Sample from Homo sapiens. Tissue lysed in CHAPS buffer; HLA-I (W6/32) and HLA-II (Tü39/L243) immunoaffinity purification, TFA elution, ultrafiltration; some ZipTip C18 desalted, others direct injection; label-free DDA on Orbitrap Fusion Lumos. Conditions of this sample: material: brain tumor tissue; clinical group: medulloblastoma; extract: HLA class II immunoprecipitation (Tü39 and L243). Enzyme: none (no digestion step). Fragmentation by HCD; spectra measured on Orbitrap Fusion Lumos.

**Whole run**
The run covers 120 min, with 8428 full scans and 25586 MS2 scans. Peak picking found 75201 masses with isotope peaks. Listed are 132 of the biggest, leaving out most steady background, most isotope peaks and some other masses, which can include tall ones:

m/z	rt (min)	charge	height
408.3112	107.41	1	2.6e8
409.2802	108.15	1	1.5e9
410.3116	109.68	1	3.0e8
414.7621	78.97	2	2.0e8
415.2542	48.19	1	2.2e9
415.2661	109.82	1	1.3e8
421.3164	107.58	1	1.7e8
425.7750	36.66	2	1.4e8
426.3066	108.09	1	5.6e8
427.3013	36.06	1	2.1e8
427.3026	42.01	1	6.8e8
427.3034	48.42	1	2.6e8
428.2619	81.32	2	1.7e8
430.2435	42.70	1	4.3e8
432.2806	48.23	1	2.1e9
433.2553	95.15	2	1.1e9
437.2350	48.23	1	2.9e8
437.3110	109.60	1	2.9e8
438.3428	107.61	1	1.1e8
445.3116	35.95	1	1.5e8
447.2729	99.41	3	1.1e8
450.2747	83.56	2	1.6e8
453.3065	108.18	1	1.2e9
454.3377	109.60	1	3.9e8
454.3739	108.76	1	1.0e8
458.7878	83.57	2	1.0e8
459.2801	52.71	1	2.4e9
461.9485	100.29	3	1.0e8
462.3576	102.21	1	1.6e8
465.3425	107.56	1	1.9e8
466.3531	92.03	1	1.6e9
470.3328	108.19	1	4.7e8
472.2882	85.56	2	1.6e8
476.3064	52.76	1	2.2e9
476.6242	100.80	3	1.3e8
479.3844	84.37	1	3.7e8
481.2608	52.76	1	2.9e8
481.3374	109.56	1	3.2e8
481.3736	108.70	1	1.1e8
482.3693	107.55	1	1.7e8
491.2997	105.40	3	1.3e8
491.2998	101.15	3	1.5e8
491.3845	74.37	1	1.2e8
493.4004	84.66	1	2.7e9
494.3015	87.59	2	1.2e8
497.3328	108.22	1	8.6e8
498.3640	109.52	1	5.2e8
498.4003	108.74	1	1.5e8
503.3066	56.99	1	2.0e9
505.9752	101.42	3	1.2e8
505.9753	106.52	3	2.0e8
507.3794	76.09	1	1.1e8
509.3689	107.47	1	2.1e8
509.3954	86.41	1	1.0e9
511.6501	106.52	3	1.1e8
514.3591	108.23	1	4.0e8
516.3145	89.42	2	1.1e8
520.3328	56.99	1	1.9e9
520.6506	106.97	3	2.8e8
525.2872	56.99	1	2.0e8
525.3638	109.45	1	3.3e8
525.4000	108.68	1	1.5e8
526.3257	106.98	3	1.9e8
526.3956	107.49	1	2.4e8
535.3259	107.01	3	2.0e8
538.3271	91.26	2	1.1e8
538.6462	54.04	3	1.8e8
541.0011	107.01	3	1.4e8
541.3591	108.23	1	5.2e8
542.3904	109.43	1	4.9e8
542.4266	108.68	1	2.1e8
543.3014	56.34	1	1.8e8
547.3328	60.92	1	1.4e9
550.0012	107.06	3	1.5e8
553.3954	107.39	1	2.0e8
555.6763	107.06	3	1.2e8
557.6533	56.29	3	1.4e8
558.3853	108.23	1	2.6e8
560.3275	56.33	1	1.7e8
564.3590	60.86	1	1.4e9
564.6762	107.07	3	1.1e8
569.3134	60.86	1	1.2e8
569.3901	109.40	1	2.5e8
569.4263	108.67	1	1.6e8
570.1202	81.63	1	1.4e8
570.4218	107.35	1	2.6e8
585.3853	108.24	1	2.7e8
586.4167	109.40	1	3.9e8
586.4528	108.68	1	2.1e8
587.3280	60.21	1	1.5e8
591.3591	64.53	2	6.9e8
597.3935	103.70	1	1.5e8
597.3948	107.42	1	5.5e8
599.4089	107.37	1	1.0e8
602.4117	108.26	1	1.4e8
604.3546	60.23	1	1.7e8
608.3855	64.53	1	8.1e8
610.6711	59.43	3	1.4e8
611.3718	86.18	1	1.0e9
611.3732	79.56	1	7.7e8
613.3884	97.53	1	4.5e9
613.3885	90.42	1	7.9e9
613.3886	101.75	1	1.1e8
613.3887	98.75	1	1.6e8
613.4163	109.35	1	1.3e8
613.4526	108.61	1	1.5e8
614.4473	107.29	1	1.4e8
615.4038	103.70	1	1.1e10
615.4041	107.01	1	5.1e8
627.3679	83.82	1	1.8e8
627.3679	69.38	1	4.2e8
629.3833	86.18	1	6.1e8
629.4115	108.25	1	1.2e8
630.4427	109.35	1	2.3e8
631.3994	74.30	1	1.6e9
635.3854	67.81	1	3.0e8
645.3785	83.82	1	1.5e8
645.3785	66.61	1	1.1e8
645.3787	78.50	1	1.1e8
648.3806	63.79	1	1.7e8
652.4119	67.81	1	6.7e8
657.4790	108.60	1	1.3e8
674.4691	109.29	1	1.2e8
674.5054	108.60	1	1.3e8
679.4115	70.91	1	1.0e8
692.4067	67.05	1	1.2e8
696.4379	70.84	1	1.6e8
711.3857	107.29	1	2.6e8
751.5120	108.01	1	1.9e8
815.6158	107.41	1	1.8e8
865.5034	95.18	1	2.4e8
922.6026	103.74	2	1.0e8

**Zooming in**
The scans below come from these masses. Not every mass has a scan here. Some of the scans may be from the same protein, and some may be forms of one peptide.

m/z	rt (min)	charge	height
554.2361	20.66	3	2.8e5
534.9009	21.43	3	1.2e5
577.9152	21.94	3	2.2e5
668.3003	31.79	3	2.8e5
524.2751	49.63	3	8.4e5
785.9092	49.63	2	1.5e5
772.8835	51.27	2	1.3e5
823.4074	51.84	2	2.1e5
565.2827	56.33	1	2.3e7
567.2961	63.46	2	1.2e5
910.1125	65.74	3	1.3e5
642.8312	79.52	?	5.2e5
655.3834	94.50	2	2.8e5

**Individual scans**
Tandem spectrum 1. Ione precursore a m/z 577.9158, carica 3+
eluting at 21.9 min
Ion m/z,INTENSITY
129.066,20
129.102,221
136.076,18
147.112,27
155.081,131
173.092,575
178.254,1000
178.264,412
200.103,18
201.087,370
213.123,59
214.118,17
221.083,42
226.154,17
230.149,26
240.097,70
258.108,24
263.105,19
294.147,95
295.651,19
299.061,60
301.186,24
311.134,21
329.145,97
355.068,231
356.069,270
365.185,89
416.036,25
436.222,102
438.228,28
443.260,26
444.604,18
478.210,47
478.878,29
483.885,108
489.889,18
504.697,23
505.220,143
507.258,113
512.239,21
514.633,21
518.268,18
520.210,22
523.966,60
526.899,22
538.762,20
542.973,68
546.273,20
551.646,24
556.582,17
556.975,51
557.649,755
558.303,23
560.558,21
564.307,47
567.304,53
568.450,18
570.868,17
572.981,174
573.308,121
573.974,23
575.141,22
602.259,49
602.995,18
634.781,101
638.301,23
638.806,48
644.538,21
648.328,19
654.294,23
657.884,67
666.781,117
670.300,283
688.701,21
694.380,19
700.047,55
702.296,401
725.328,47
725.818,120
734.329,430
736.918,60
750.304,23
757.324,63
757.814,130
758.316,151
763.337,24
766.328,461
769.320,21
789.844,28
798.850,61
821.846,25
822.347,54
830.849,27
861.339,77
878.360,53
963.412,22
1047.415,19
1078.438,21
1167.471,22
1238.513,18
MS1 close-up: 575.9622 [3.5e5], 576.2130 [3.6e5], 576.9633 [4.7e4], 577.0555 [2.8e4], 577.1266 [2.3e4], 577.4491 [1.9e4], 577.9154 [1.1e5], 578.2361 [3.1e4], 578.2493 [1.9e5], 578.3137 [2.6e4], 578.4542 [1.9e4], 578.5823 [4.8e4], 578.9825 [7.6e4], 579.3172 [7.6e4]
Rank 1: AEQAERYDDM[+15.9949]ASAMK (confidence 70%); or AEQAERYDDMASAM[+15.9949]K (confidence 25%)
Same sequence; the site is what is uncertain.
Source protein: 14-3-3 protein eta (YWHAH, Q04917)
Peak labels (first sequence): 129.10 (y1-H2O+) | 136.08 (Imm-Y) | 147.11 (y1+) | 173.09 (a2+) | 201.09 (b2+) | 311.13 (b3-H2O+) | 329.15 (b3+) | 436.22 (y4+) | 507.26 (y5+) | 556.58 (precursor-CH4SO+++) | 602.26 (y10++) | 634.78 (y11-CH4SO++) | 654.29 (y6+) | 666.78 (y11++) | 670.30 (y12-CH4SO++) | 702.30 (y12++) | 734.33 (y13-CH4SO++) | 757.32 (y13-H2O++) | 757.81 (y13-NH3++) | 758.32 (y13-NH3++ 13C) | 766.33 (y13++) | 769.32 (y7+) | 798.85 (y14-CH4SO++) | 821.85 (y14-H2O++) | 830.85 (y14++) | 963.41 (b8+) | 1047.42 (y9+) | 1078.44 (b9+)

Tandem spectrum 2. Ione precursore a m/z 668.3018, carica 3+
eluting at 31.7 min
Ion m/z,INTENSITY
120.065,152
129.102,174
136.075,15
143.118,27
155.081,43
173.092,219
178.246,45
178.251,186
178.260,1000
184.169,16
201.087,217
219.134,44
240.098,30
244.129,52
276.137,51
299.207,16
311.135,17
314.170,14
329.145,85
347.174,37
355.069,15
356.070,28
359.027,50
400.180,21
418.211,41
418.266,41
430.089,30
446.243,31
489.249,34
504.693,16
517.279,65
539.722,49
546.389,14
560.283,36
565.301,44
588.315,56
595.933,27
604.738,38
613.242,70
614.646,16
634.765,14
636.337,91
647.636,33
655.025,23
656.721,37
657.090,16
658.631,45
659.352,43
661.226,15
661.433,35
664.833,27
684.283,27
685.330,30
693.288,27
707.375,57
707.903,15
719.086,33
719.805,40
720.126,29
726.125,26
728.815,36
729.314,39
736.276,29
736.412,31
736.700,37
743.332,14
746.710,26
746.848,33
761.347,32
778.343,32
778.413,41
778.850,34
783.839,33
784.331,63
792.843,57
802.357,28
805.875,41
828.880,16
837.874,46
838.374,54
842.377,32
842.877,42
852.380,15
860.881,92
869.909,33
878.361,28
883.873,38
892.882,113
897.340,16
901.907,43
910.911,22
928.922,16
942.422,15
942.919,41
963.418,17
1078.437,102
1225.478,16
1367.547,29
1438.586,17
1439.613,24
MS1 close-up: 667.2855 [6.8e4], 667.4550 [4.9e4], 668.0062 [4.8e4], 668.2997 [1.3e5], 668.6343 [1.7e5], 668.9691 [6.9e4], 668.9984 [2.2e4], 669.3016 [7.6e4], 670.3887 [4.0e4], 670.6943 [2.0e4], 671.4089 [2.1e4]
Rank 1: AEQAERYDDM[+15.9949]ASAMKAVT (confidence 80%); or AEQAERYDDMASAM[+15.9949]KAVT (confidence 15%)
Same sequence; the site is what is uncertain.
Source protein: 14-3-3 protein eta (YWHAH, Q04917)
Peak labels (first sequence): 120.07 (y1+) | 136.08 (Imm-Y) | 173.09 (a2+) | 201.09 (b2+) | 219.13 (y2+) | 299.21 (int(KAV)) | 311.14 (b3-H2O+) | 329.15 (b3+) | 400.18 (b4+) | 418.21 (int(SAMK)) | 418.27 (y4+) | 539.72 (b9++) | 613.24 (b10++) | 685.33 (b6+) | 707.38 (y7+) | 778.41 (y8+) | 802.36 (y14++) | 805.88 (y15-CH4SO++) | 837.87 (y15++) | 838.37 (y15++ 13C) | 869.91 (y16-CH4SO++) | 883.87 (b16-H2O++) | 892.88 (b16++) | 901.91 (y16++) | 942.42 (b17++) | 963.42 (b8+) | 1078.44 (b9+) | 1225.48 (b10+)

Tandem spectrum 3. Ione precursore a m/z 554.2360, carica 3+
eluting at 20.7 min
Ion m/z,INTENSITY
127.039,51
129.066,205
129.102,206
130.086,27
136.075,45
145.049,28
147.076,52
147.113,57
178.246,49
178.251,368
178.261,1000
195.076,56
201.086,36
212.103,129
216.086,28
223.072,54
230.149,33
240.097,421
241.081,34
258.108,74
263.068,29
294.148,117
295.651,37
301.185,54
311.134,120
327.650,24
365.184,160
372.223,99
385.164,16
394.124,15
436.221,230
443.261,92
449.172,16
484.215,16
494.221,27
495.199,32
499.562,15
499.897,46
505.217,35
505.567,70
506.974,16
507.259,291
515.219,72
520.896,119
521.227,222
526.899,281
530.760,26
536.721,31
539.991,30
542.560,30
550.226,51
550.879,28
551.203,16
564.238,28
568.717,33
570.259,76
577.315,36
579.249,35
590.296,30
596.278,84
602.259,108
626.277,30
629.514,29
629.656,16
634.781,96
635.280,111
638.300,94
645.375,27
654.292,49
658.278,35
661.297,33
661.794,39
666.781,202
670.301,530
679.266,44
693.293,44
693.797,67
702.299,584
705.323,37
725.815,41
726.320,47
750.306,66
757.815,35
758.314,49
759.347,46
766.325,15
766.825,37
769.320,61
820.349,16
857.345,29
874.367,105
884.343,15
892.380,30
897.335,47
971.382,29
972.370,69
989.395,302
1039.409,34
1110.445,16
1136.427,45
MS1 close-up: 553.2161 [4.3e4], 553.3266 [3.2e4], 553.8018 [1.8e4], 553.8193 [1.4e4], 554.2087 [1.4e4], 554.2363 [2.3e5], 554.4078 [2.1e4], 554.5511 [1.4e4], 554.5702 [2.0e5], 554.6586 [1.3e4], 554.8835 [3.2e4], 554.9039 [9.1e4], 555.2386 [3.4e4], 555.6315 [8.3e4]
Rank 1: EQAERYDDM[+15.9949]ASAMK (confidence 95%)
Source protein: 14-3-3 protein eta (YWHAH, Q04917)
Peak labels: 129.10 (y1-H2O+) | 130.09 (y1-NH3+) | 136.08 (Imm-Y) | 147.11 (y1+) | 240.10 (b2-H2O+) | 241.08 (b2-NH3+) | 258.11 (b2+) | 295.65 (y6-CH4SO++) | 311.13 (b3-H2O+) | 327.65 (y6++) | 385.16 (y7++) | 394.12 (int(YDD)) | 436.22 (y4+) | 495.20 (b8-H2O++) | 507.26 (y5+) | 550.23 (int(RYDD)) | 564.24 (int(ERYD)) | 568.72 (b9-H2O++) | 570.26 (y10-CH4SO++) | 590.30 (y6-CH4SO+) | 596.28 (b5-H2O+) | 602.26 (y10++) | 634.78 (y11-CH4SO++) | 635.28 (y11-CH4SO++ 13C) | 654.29 (y6+) | 666.78 (y11++) | 670.30 (y12-CH4SO++) | 693.29 (y12-H2O++) | 693.80 (y12-H2O++ 13C) | 702.30 (y12++) | 705.32 (y7-CH4SO+) | 757.82 (y13-NH3++) | 758.31 (y13-NH3++ 13C) | 759.35 (b6-H2O+) | 766.33 (y13++) | 769.32 (y7+) | 820.35 (y8-CH4SO+) | 874.37 (b7-H2O+) | 884.34 (y8+) | 892.38 (b7+) | 989.40 (b8-H2O+) | 1136.43 (b9-H2O+)

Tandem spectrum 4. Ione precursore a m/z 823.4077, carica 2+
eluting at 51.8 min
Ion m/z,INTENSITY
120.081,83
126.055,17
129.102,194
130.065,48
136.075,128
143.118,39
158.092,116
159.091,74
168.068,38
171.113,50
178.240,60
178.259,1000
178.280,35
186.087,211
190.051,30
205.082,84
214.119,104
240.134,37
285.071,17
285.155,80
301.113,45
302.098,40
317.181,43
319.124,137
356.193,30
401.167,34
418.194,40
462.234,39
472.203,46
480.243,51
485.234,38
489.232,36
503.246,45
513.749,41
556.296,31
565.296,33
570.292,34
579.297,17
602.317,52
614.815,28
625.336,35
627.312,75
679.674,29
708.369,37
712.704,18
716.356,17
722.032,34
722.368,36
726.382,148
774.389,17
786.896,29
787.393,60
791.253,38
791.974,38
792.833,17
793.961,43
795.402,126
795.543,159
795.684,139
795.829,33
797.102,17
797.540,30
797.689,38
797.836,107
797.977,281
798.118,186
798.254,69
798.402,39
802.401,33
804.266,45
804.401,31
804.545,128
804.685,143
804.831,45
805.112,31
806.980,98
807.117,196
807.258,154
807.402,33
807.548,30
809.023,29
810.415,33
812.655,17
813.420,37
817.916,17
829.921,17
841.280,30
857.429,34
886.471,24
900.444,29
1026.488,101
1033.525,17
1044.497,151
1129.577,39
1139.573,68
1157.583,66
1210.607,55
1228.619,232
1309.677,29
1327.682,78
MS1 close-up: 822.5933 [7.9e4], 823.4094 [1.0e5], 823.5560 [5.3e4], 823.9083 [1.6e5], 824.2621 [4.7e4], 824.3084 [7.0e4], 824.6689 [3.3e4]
Rank 1: TSKYFVSSGSIAVNAD (confidence 99%)
Source protein: ATP synthase F(1) complex subunit delta, mitochondrial (ATP5F1D, P30049)
Peak labels: 120.08 (Imm-F) | 136.08 (Imm-Y) | 205.08 (y2+) | 285.16 (int(AVN)) | 301.11 (y3-H2O+) | 302.10 (y3-NH3+) | 317.18 (b3+) | 319.12 (y3+) | 356.19 (int(AVNA)) | 401.17 (y4-NH3+) | 418.19 (y4+) | 462.23 (b4-H2O+) | 472.20 (y5-NH3+) | 480.24 (b4+) | 489.23 (y5+) | 513.75 (b10-H2O++) | 570.29 (b11-H2O++) | 579.30 (b11++) | 602.32 (y6+) | 614.82 (b12++) | 627.31 (b5+) | 708.37 (b6-H2O+) | 726.38 (b6+) | 795.40 (b7-H2O+) | 813.42 (b7+) | 900.44 (b8+) | 1026.49 (b10-H2O+) | 1044.50 (b10+) | 1139.57 (b11-H2O+) | 1157.58 (b11+) | 1210.61 (b12-H2O+) | 1228.62 (b12+) | 1309.68 (b13-H2O+) | 1327.68 (b13+)

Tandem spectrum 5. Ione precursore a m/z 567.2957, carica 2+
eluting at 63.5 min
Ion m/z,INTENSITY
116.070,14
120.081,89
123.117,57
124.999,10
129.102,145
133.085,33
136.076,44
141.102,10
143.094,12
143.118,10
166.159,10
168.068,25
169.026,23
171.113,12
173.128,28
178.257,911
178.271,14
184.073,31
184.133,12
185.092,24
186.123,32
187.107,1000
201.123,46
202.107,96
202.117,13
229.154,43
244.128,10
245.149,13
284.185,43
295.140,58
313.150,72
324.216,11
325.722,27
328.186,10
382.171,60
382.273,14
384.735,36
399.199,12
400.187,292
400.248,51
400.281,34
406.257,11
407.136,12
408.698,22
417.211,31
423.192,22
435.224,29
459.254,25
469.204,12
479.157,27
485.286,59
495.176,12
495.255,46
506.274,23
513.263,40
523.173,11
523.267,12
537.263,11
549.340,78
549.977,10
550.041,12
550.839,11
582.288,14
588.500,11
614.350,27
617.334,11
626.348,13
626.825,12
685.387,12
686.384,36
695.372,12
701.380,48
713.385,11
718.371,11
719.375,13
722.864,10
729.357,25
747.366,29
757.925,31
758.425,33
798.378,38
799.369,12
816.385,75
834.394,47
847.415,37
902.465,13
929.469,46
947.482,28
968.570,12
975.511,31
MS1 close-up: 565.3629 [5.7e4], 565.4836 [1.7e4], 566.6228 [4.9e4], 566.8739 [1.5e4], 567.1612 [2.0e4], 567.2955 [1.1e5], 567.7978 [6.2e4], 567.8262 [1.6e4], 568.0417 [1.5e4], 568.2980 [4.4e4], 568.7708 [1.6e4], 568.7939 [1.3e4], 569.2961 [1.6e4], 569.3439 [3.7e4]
Rank 1: LSFSPSQSLPA (confidence 85%)
Peak labels: 120.08 (Imm-F) | 173.13 (a2+) | 187.11 (y2+) | 201.12 (b2+) | 295.14 (int(PSQ-H2O)) | 313.15 (int(PSQ)) | 417.21 (b4-H2O+) | 435.22 (b4+) | 513.26 (int(PSQSL)) | 719.38 (a7+) | 729.36 (b7-H2O+) | 747.37 (b7+) | 816.39 (b8-H2O+) | 834.39 (b8+) | 929.47 (b9-H2O+) | 947.48 (b9+)

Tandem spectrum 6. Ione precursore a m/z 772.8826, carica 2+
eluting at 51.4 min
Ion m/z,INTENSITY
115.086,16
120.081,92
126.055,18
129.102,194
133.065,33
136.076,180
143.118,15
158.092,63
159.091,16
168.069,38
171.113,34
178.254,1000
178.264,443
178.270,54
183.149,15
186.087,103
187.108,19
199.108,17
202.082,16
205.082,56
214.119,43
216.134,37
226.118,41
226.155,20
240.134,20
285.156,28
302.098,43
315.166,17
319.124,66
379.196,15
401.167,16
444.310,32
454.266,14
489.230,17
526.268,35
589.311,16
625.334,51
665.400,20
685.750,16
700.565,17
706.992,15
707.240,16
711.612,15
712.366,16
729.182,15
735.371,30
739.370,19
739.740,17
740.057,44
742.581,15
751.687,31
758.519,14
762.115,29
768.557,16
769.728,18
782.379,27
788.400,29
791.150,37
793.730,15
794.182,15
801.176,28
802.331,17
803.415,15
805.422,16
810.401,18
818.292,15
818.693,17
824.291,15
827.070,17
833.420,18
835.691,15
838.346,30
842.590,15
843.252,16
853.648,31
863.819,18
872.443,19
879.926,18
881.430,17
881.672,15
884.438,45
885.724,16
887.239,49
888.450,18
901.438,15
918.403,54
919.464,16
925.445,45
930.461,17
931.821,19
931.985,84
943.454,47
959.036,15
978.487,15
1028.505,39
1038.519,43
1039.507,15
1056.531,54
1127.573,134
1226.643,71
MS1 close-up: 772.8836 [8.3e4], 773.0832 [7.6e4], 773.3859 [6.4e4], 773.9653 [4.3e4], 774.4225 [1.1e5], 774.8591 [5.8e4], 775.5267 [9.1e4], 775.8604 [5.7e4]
Compared with scan 4, this peptide measures about 101.05 Da lighter. The peaks in common include scan 4's y2+, y3+ and y5+. Shifted by that mass: that scan's b3+ to 216.13 (b2+ here), b4+ to 379.20 (b3+ here), b5+ to 526.27 (b4+ here), b6+ to 625.33 (b5+ here), b7+ to 712.37 (b6+ here).
Rank 1: SKYFVSSGSIAVNAD (confidence 99%)
Source protein: ATP synthase F(1) complex subunit delta, mitochondrial (ATP5F1D, P30049)
Peak labels: 120.08 (Imm-F) | 136.08 (Imm-Y) | 199.11 (b2-NH3+) | 205.08 (y2+) | 216.13 (b2+) | 285.16 (int(AVN)) | 302.10 (y3-NH3+) | 319.12 (y3+) | 379.20 (b3+) | 401.17 (y4-NH3+) | 489.23 (y5+) | 526.27 (b4+) | 625.33 (b5+) | 712.37 (b6+) | 782.38 (b7-NH3+) | 925.45 (b9-H2O+) | 943.45 (b9+) | 1038.52 (b10-H2O+) | 1039.51 (b10-NH3+) | 1056.53 (b10+) | 1127.57 (b11+) | 1226.64 (b12+)

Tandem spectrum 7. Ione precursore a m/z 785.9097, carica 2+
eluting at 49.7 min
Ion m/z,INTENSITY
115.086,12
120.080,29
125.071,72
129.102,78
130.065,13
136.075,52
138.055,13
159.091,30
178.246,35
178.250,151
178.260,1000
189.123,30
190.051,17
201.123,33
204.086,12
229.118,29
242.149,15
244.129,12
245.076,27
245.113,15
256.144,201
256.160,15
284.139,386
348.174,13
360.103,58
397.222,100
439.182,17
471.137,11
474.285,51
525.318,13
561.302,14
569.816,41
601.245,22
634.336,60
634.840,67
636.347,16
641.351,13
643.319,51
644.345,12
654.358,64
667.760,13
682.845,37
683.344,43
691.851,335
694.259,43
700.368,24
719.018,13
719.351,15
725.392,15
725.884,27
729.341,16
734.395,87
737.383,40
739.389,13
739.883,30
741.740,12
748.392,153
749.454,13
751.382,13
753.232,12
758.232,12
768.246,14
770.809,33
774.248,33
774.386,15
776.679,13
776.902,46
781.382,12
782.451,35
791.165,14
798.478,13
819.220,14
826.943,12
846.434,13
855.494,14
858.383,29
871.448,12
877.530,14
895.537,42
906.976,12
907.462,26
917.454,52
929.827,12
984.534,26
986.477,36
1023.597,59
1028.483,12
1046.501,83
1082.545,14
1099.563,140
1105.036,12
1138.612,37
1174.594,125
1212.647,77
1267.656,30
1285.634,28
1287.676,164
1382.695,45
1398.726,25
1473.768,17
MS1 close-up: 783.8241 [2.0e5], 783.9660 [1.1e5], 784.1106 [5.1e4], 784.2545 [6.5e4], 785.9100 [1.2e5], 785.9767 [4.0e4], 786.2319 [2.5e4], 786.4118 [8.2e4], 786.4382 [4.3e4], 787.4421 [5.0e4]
Rank 1: PWLKEKLQDEDLG (confidence 99%)
Source protein: Complement factor B (CFB, P00751)
Peak labels: 159.09 (Imm-W) | 189.12 (y2+) | 201.12 (int(DL-CO)) | 229.12 (int(DL)) | 242.15 (int(LQ)) | 245.08 (int(DE)) | 256.14 (a2+) | 284.14 (b2+) | 360.10 (int(DED)) | 397.22 (b3+) | 525.32 (b4+) | 561.30 (b9-NH3++) | 569.82 (b9++) | 634.34 (b10++) | 634.84 (b10++ 13C) | 636.35 (b5-H2O+) | 644.35 (y11++) | 654.36 (b5+) | 682.85 (b11-H2O++) | 683.34 (b11-NH3++) | 691.85 (b11++) | 737.38 (y12++) | 739.39 (b12-H2O++) | 739.88 (b12-NH3++) | 748.39 (b12++) | 776.90 (precursor-H2O++) | 782.45 (b6+) | 877.53 (b7-H2O+) | 895.54 (b7+) | 917.45 (y8+) | 1023.60 (b8+) | 1028.48 (y9-H2O+) | 1046.50 (y9+) | 1138.61 (b9+) | 1174.59 (y10+) | 1267.66 (b10+) | 1287.68 (y11+) | 1382.70 (b11+) | 1473.77 (y12+)

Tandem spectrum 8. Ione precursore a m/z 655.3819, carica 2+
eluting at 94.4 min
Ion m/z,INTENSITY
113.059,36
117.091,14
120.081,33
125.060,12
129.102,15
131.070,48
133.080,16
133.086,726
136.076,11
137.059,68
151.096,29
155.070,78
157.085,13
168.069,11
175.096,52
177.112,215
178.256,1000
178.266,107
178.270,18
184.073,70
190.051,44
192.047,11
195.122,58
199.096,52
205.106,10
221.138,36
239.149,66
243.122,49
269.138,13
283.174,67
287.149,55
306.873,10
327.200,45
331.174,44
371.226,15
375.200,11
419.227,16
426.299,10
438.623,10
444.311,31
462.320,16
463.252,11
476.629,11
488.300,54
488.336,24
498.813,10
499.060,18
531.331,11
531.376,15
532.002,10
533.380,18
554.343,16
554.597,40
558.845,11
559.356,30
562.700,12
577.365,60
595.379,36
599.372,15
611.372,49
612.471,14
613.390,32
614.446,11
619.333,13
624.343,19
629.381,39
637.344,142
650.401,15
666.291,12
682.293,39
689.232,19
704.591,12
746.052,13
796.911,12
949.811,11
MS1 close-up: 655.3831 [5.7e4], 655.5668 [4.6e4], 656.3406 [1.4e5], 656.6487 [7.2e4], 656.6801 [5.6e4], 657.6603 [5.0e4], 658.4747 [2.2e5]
Rank 1: no peptide assigned

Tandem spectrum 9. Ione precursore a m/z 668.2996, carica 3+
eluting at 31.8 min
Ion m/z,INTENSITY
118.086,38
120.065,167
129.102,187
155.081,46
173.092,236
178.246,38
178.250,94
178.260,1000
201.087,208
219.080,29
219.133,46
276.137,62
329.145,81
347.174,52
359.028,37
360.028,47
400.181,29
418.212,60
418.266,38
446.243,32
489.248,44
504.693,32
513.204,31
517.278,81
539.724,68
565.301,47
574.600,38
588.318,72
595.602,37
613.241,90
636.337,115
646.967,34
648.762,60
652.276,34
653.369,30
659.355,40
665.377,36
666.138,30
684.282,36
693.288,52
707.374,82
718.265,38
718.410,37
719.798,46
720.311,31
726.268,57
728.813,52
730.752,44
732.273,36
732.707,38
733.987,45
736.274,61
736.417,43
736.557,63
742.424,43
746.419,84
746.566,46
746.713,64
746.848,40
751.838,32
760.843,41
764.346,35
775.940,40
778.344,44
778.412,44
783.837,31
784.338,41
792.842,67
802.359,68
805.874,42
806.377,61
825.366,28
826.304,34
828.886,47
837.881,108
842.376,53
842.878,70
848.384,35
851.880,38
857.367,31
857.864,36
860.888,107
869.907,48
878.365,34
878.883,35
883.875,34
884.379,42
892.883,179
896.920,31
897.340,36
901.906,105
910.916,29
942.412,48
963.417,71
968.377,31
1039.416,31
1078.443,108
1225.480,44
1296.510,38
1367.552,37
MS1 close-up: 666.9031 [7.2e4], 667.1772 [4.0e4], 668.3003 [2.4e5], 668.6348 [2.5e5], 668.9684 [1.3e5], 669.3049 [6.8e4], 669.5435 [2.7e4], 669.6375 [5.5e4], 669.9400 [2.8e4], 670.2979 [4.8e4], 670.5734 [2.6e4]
Rank 1: AEQAERYDDM[+15.9949]ASAMKAVT (confidence 90%); or AEQAERYDDM[+15.9949]AASMKAVT (confidence 5%)
These differ by one swap of neighbours.
Source protein: 14-3-3 protein eta (YWHAH, Q04917)
Peak labels (first sequence): 120.07 (y1+) | 173.09 (a2+) | 201.09 (b2+) | 219.13 (y2+) | 329.15 (b3+) | 400.18 (b4+) | 418.21 (int(SAMK)) | 418.27 (y4+) | 539.72 (b9++) | 613.24 (b10++) | 646.97 (precursor-CH4SO+++) | 648.76 (b11++) | 707.37 (y7+) | 778.41 (y8+) | 802.36 (y14++) | 805.87 (y15-CH4SO++) | 806.38 (y15-CH4SO++ 13C) | 837.88 (y15++) | 848.38 (b7+) | 857.37 (b15++) | 857.86 (b15++ 13C) | 869.91 (y16-CH4SO++) | 883.88 (b16-H2O++) | 884.38 (b16-H2O++ 13C) | 892.88 (b16++) | 901.91 (y16++) | 942.41 (b17++) | 963.42 (b8+) | 1078.44 (b9+) | 1225.48 (b10+) | 1296.51 (b11+)

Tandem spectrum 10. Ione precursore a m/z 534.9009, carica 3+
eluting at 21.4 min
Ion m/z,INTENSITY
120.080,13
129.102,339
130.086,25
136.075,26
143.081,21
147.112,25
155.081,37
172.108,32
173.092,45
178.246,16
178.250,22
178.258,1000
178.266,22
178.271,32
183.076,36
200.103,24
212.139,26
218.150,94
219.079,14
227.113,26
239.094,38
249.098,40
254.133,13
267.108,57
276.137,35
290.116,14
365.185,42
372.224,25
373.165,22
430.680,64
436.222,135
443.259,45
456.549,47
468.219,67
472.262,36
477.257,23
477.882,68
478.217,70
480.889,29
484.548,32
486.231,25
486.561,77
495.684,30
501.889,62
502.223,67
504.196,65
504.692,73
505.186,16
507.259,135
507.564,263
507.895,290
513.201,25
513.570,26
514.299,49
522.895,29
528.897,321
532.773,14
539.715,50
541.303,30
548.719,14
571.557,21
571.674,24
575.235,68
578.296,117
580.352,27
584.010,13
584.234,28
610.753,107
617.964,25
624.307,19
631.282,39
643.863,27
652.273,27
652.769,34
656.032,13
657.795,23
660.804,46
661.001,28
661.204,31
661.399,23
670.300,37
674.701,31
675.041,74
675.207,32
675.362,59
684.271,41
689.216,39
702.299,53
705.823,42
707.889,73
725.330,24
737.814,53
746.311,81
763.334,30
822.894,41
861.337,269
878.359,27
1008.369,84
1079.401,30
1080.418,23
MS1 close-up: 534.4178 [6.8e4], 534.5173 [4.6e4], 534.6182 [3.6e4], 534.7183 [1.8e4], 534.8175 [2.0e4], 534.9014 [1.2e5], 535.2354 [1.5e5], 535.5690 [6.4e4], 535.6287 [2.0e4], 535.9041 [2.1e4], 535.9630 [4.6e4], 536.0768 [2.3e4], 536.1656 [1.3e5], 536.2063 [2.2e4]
Rank 1: QAERYDDM[+15.9949]ASAMKA (confidence 98%)
Source protein: 14-3-3 protein eta (YWHAH, Q04917)
Peak labels: 136.08 (Imm-Y) | 172.11 (a2+) | 183.08 (b2-NH3+) | 200.10 (b2+) | 218.15 (y2+) | 254.13 (y5++) | 290.12 (int(SAM)) | 373.17 (b6-H2O++) | 430.68 (b7-H2O++) | 468.22 (b4-NH3+) | 504.20 (b8-H2O++) | 504.69 (b8-NH3++) | 507.26 (y5+) | 513.20 (b8++) | 513.57 (precursor-CH4SO+++) | 528.90 (precursor-H2O+++) | 539.72 (b9-H2O++) | 548.72 (b9++) | 578.30 (y6+) | 631.28 (b5-NH3+) | 670.30 (y12-CH4SO++) | 684.27 (b12-H2O++) | 702.30 (y12++) | 725.33 (y7+) | 737.81 (y13++) | 746.31 (b6-NH3+) | 763.33 (b6+) | 861.34 (b7-NH3+) | 878.36 (b7+) | 1008.37 (b8-NH3+) | 1079.40 (b9-NH3+)

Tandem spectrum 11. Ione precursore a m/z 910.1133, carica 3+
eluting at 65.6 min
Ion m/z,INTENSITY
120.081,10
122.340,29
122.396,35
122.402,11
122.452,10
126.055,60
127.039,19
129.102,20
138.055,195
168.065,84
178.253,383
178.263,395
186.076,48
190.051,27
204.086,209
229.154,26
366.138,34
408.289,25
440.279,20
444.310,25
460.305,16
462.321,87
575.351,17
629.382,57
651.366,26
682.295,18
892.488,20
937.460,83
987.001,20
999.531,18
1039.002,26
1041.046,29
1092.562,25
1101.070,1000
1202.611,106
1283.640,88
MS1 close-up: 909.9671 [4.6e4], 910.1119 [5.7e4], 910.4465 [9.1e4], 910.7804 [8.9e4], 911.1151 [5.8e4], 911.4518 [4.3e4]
Rank 1: unknown

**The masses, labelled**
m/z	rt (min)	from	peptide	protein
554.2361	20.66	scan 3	EQAERYDDM[+15.9949]ASAMK	YWHAH
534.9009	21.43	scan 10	QAERYDDM[+15.9949]ASAMKA	YWHAH
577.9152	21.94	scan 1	AEQAERYDDM[+15.9949]ASAMK (site uncertain)	YWHAH
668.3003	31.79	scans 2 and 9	AEQAERYDDM[+15.9949]ASAMKAVT	YWHAH
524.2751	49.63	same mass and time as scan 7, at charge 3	PWLKEKLQDEDLG	CFB
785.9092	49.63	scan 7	PWLKEKLQDEDLG	CFB
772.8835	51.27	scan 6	SKYFVSSGSIAVNAD	ATP5F1D
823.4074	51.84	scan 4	TSKYFVSSGSIAVNAD	ATP5F1D
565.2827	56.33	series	likely a PEG-type polymer or detergent, in a series 44.026 Da apart in neutral mass	-
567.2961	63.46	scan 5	LSFSPSQSLPA	-
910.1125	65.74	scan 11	not assigned	-
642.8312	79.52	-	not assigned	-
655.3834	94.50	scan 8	not assigned	-

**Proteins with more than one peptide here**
- Scans 1, 2, 3, 9 and 10: 4 peptides of 14-3-3 protein eta (YWHAH, Q04917). These scans cover residues 14-31 of its 246 residues.
- Scans 4 and 6: 2 peptides of ATP synthase F(1) complex subunit delta, mitochondrial (ATP5F1D, P30049). These scans cover residues 94-109 of its 168 residues.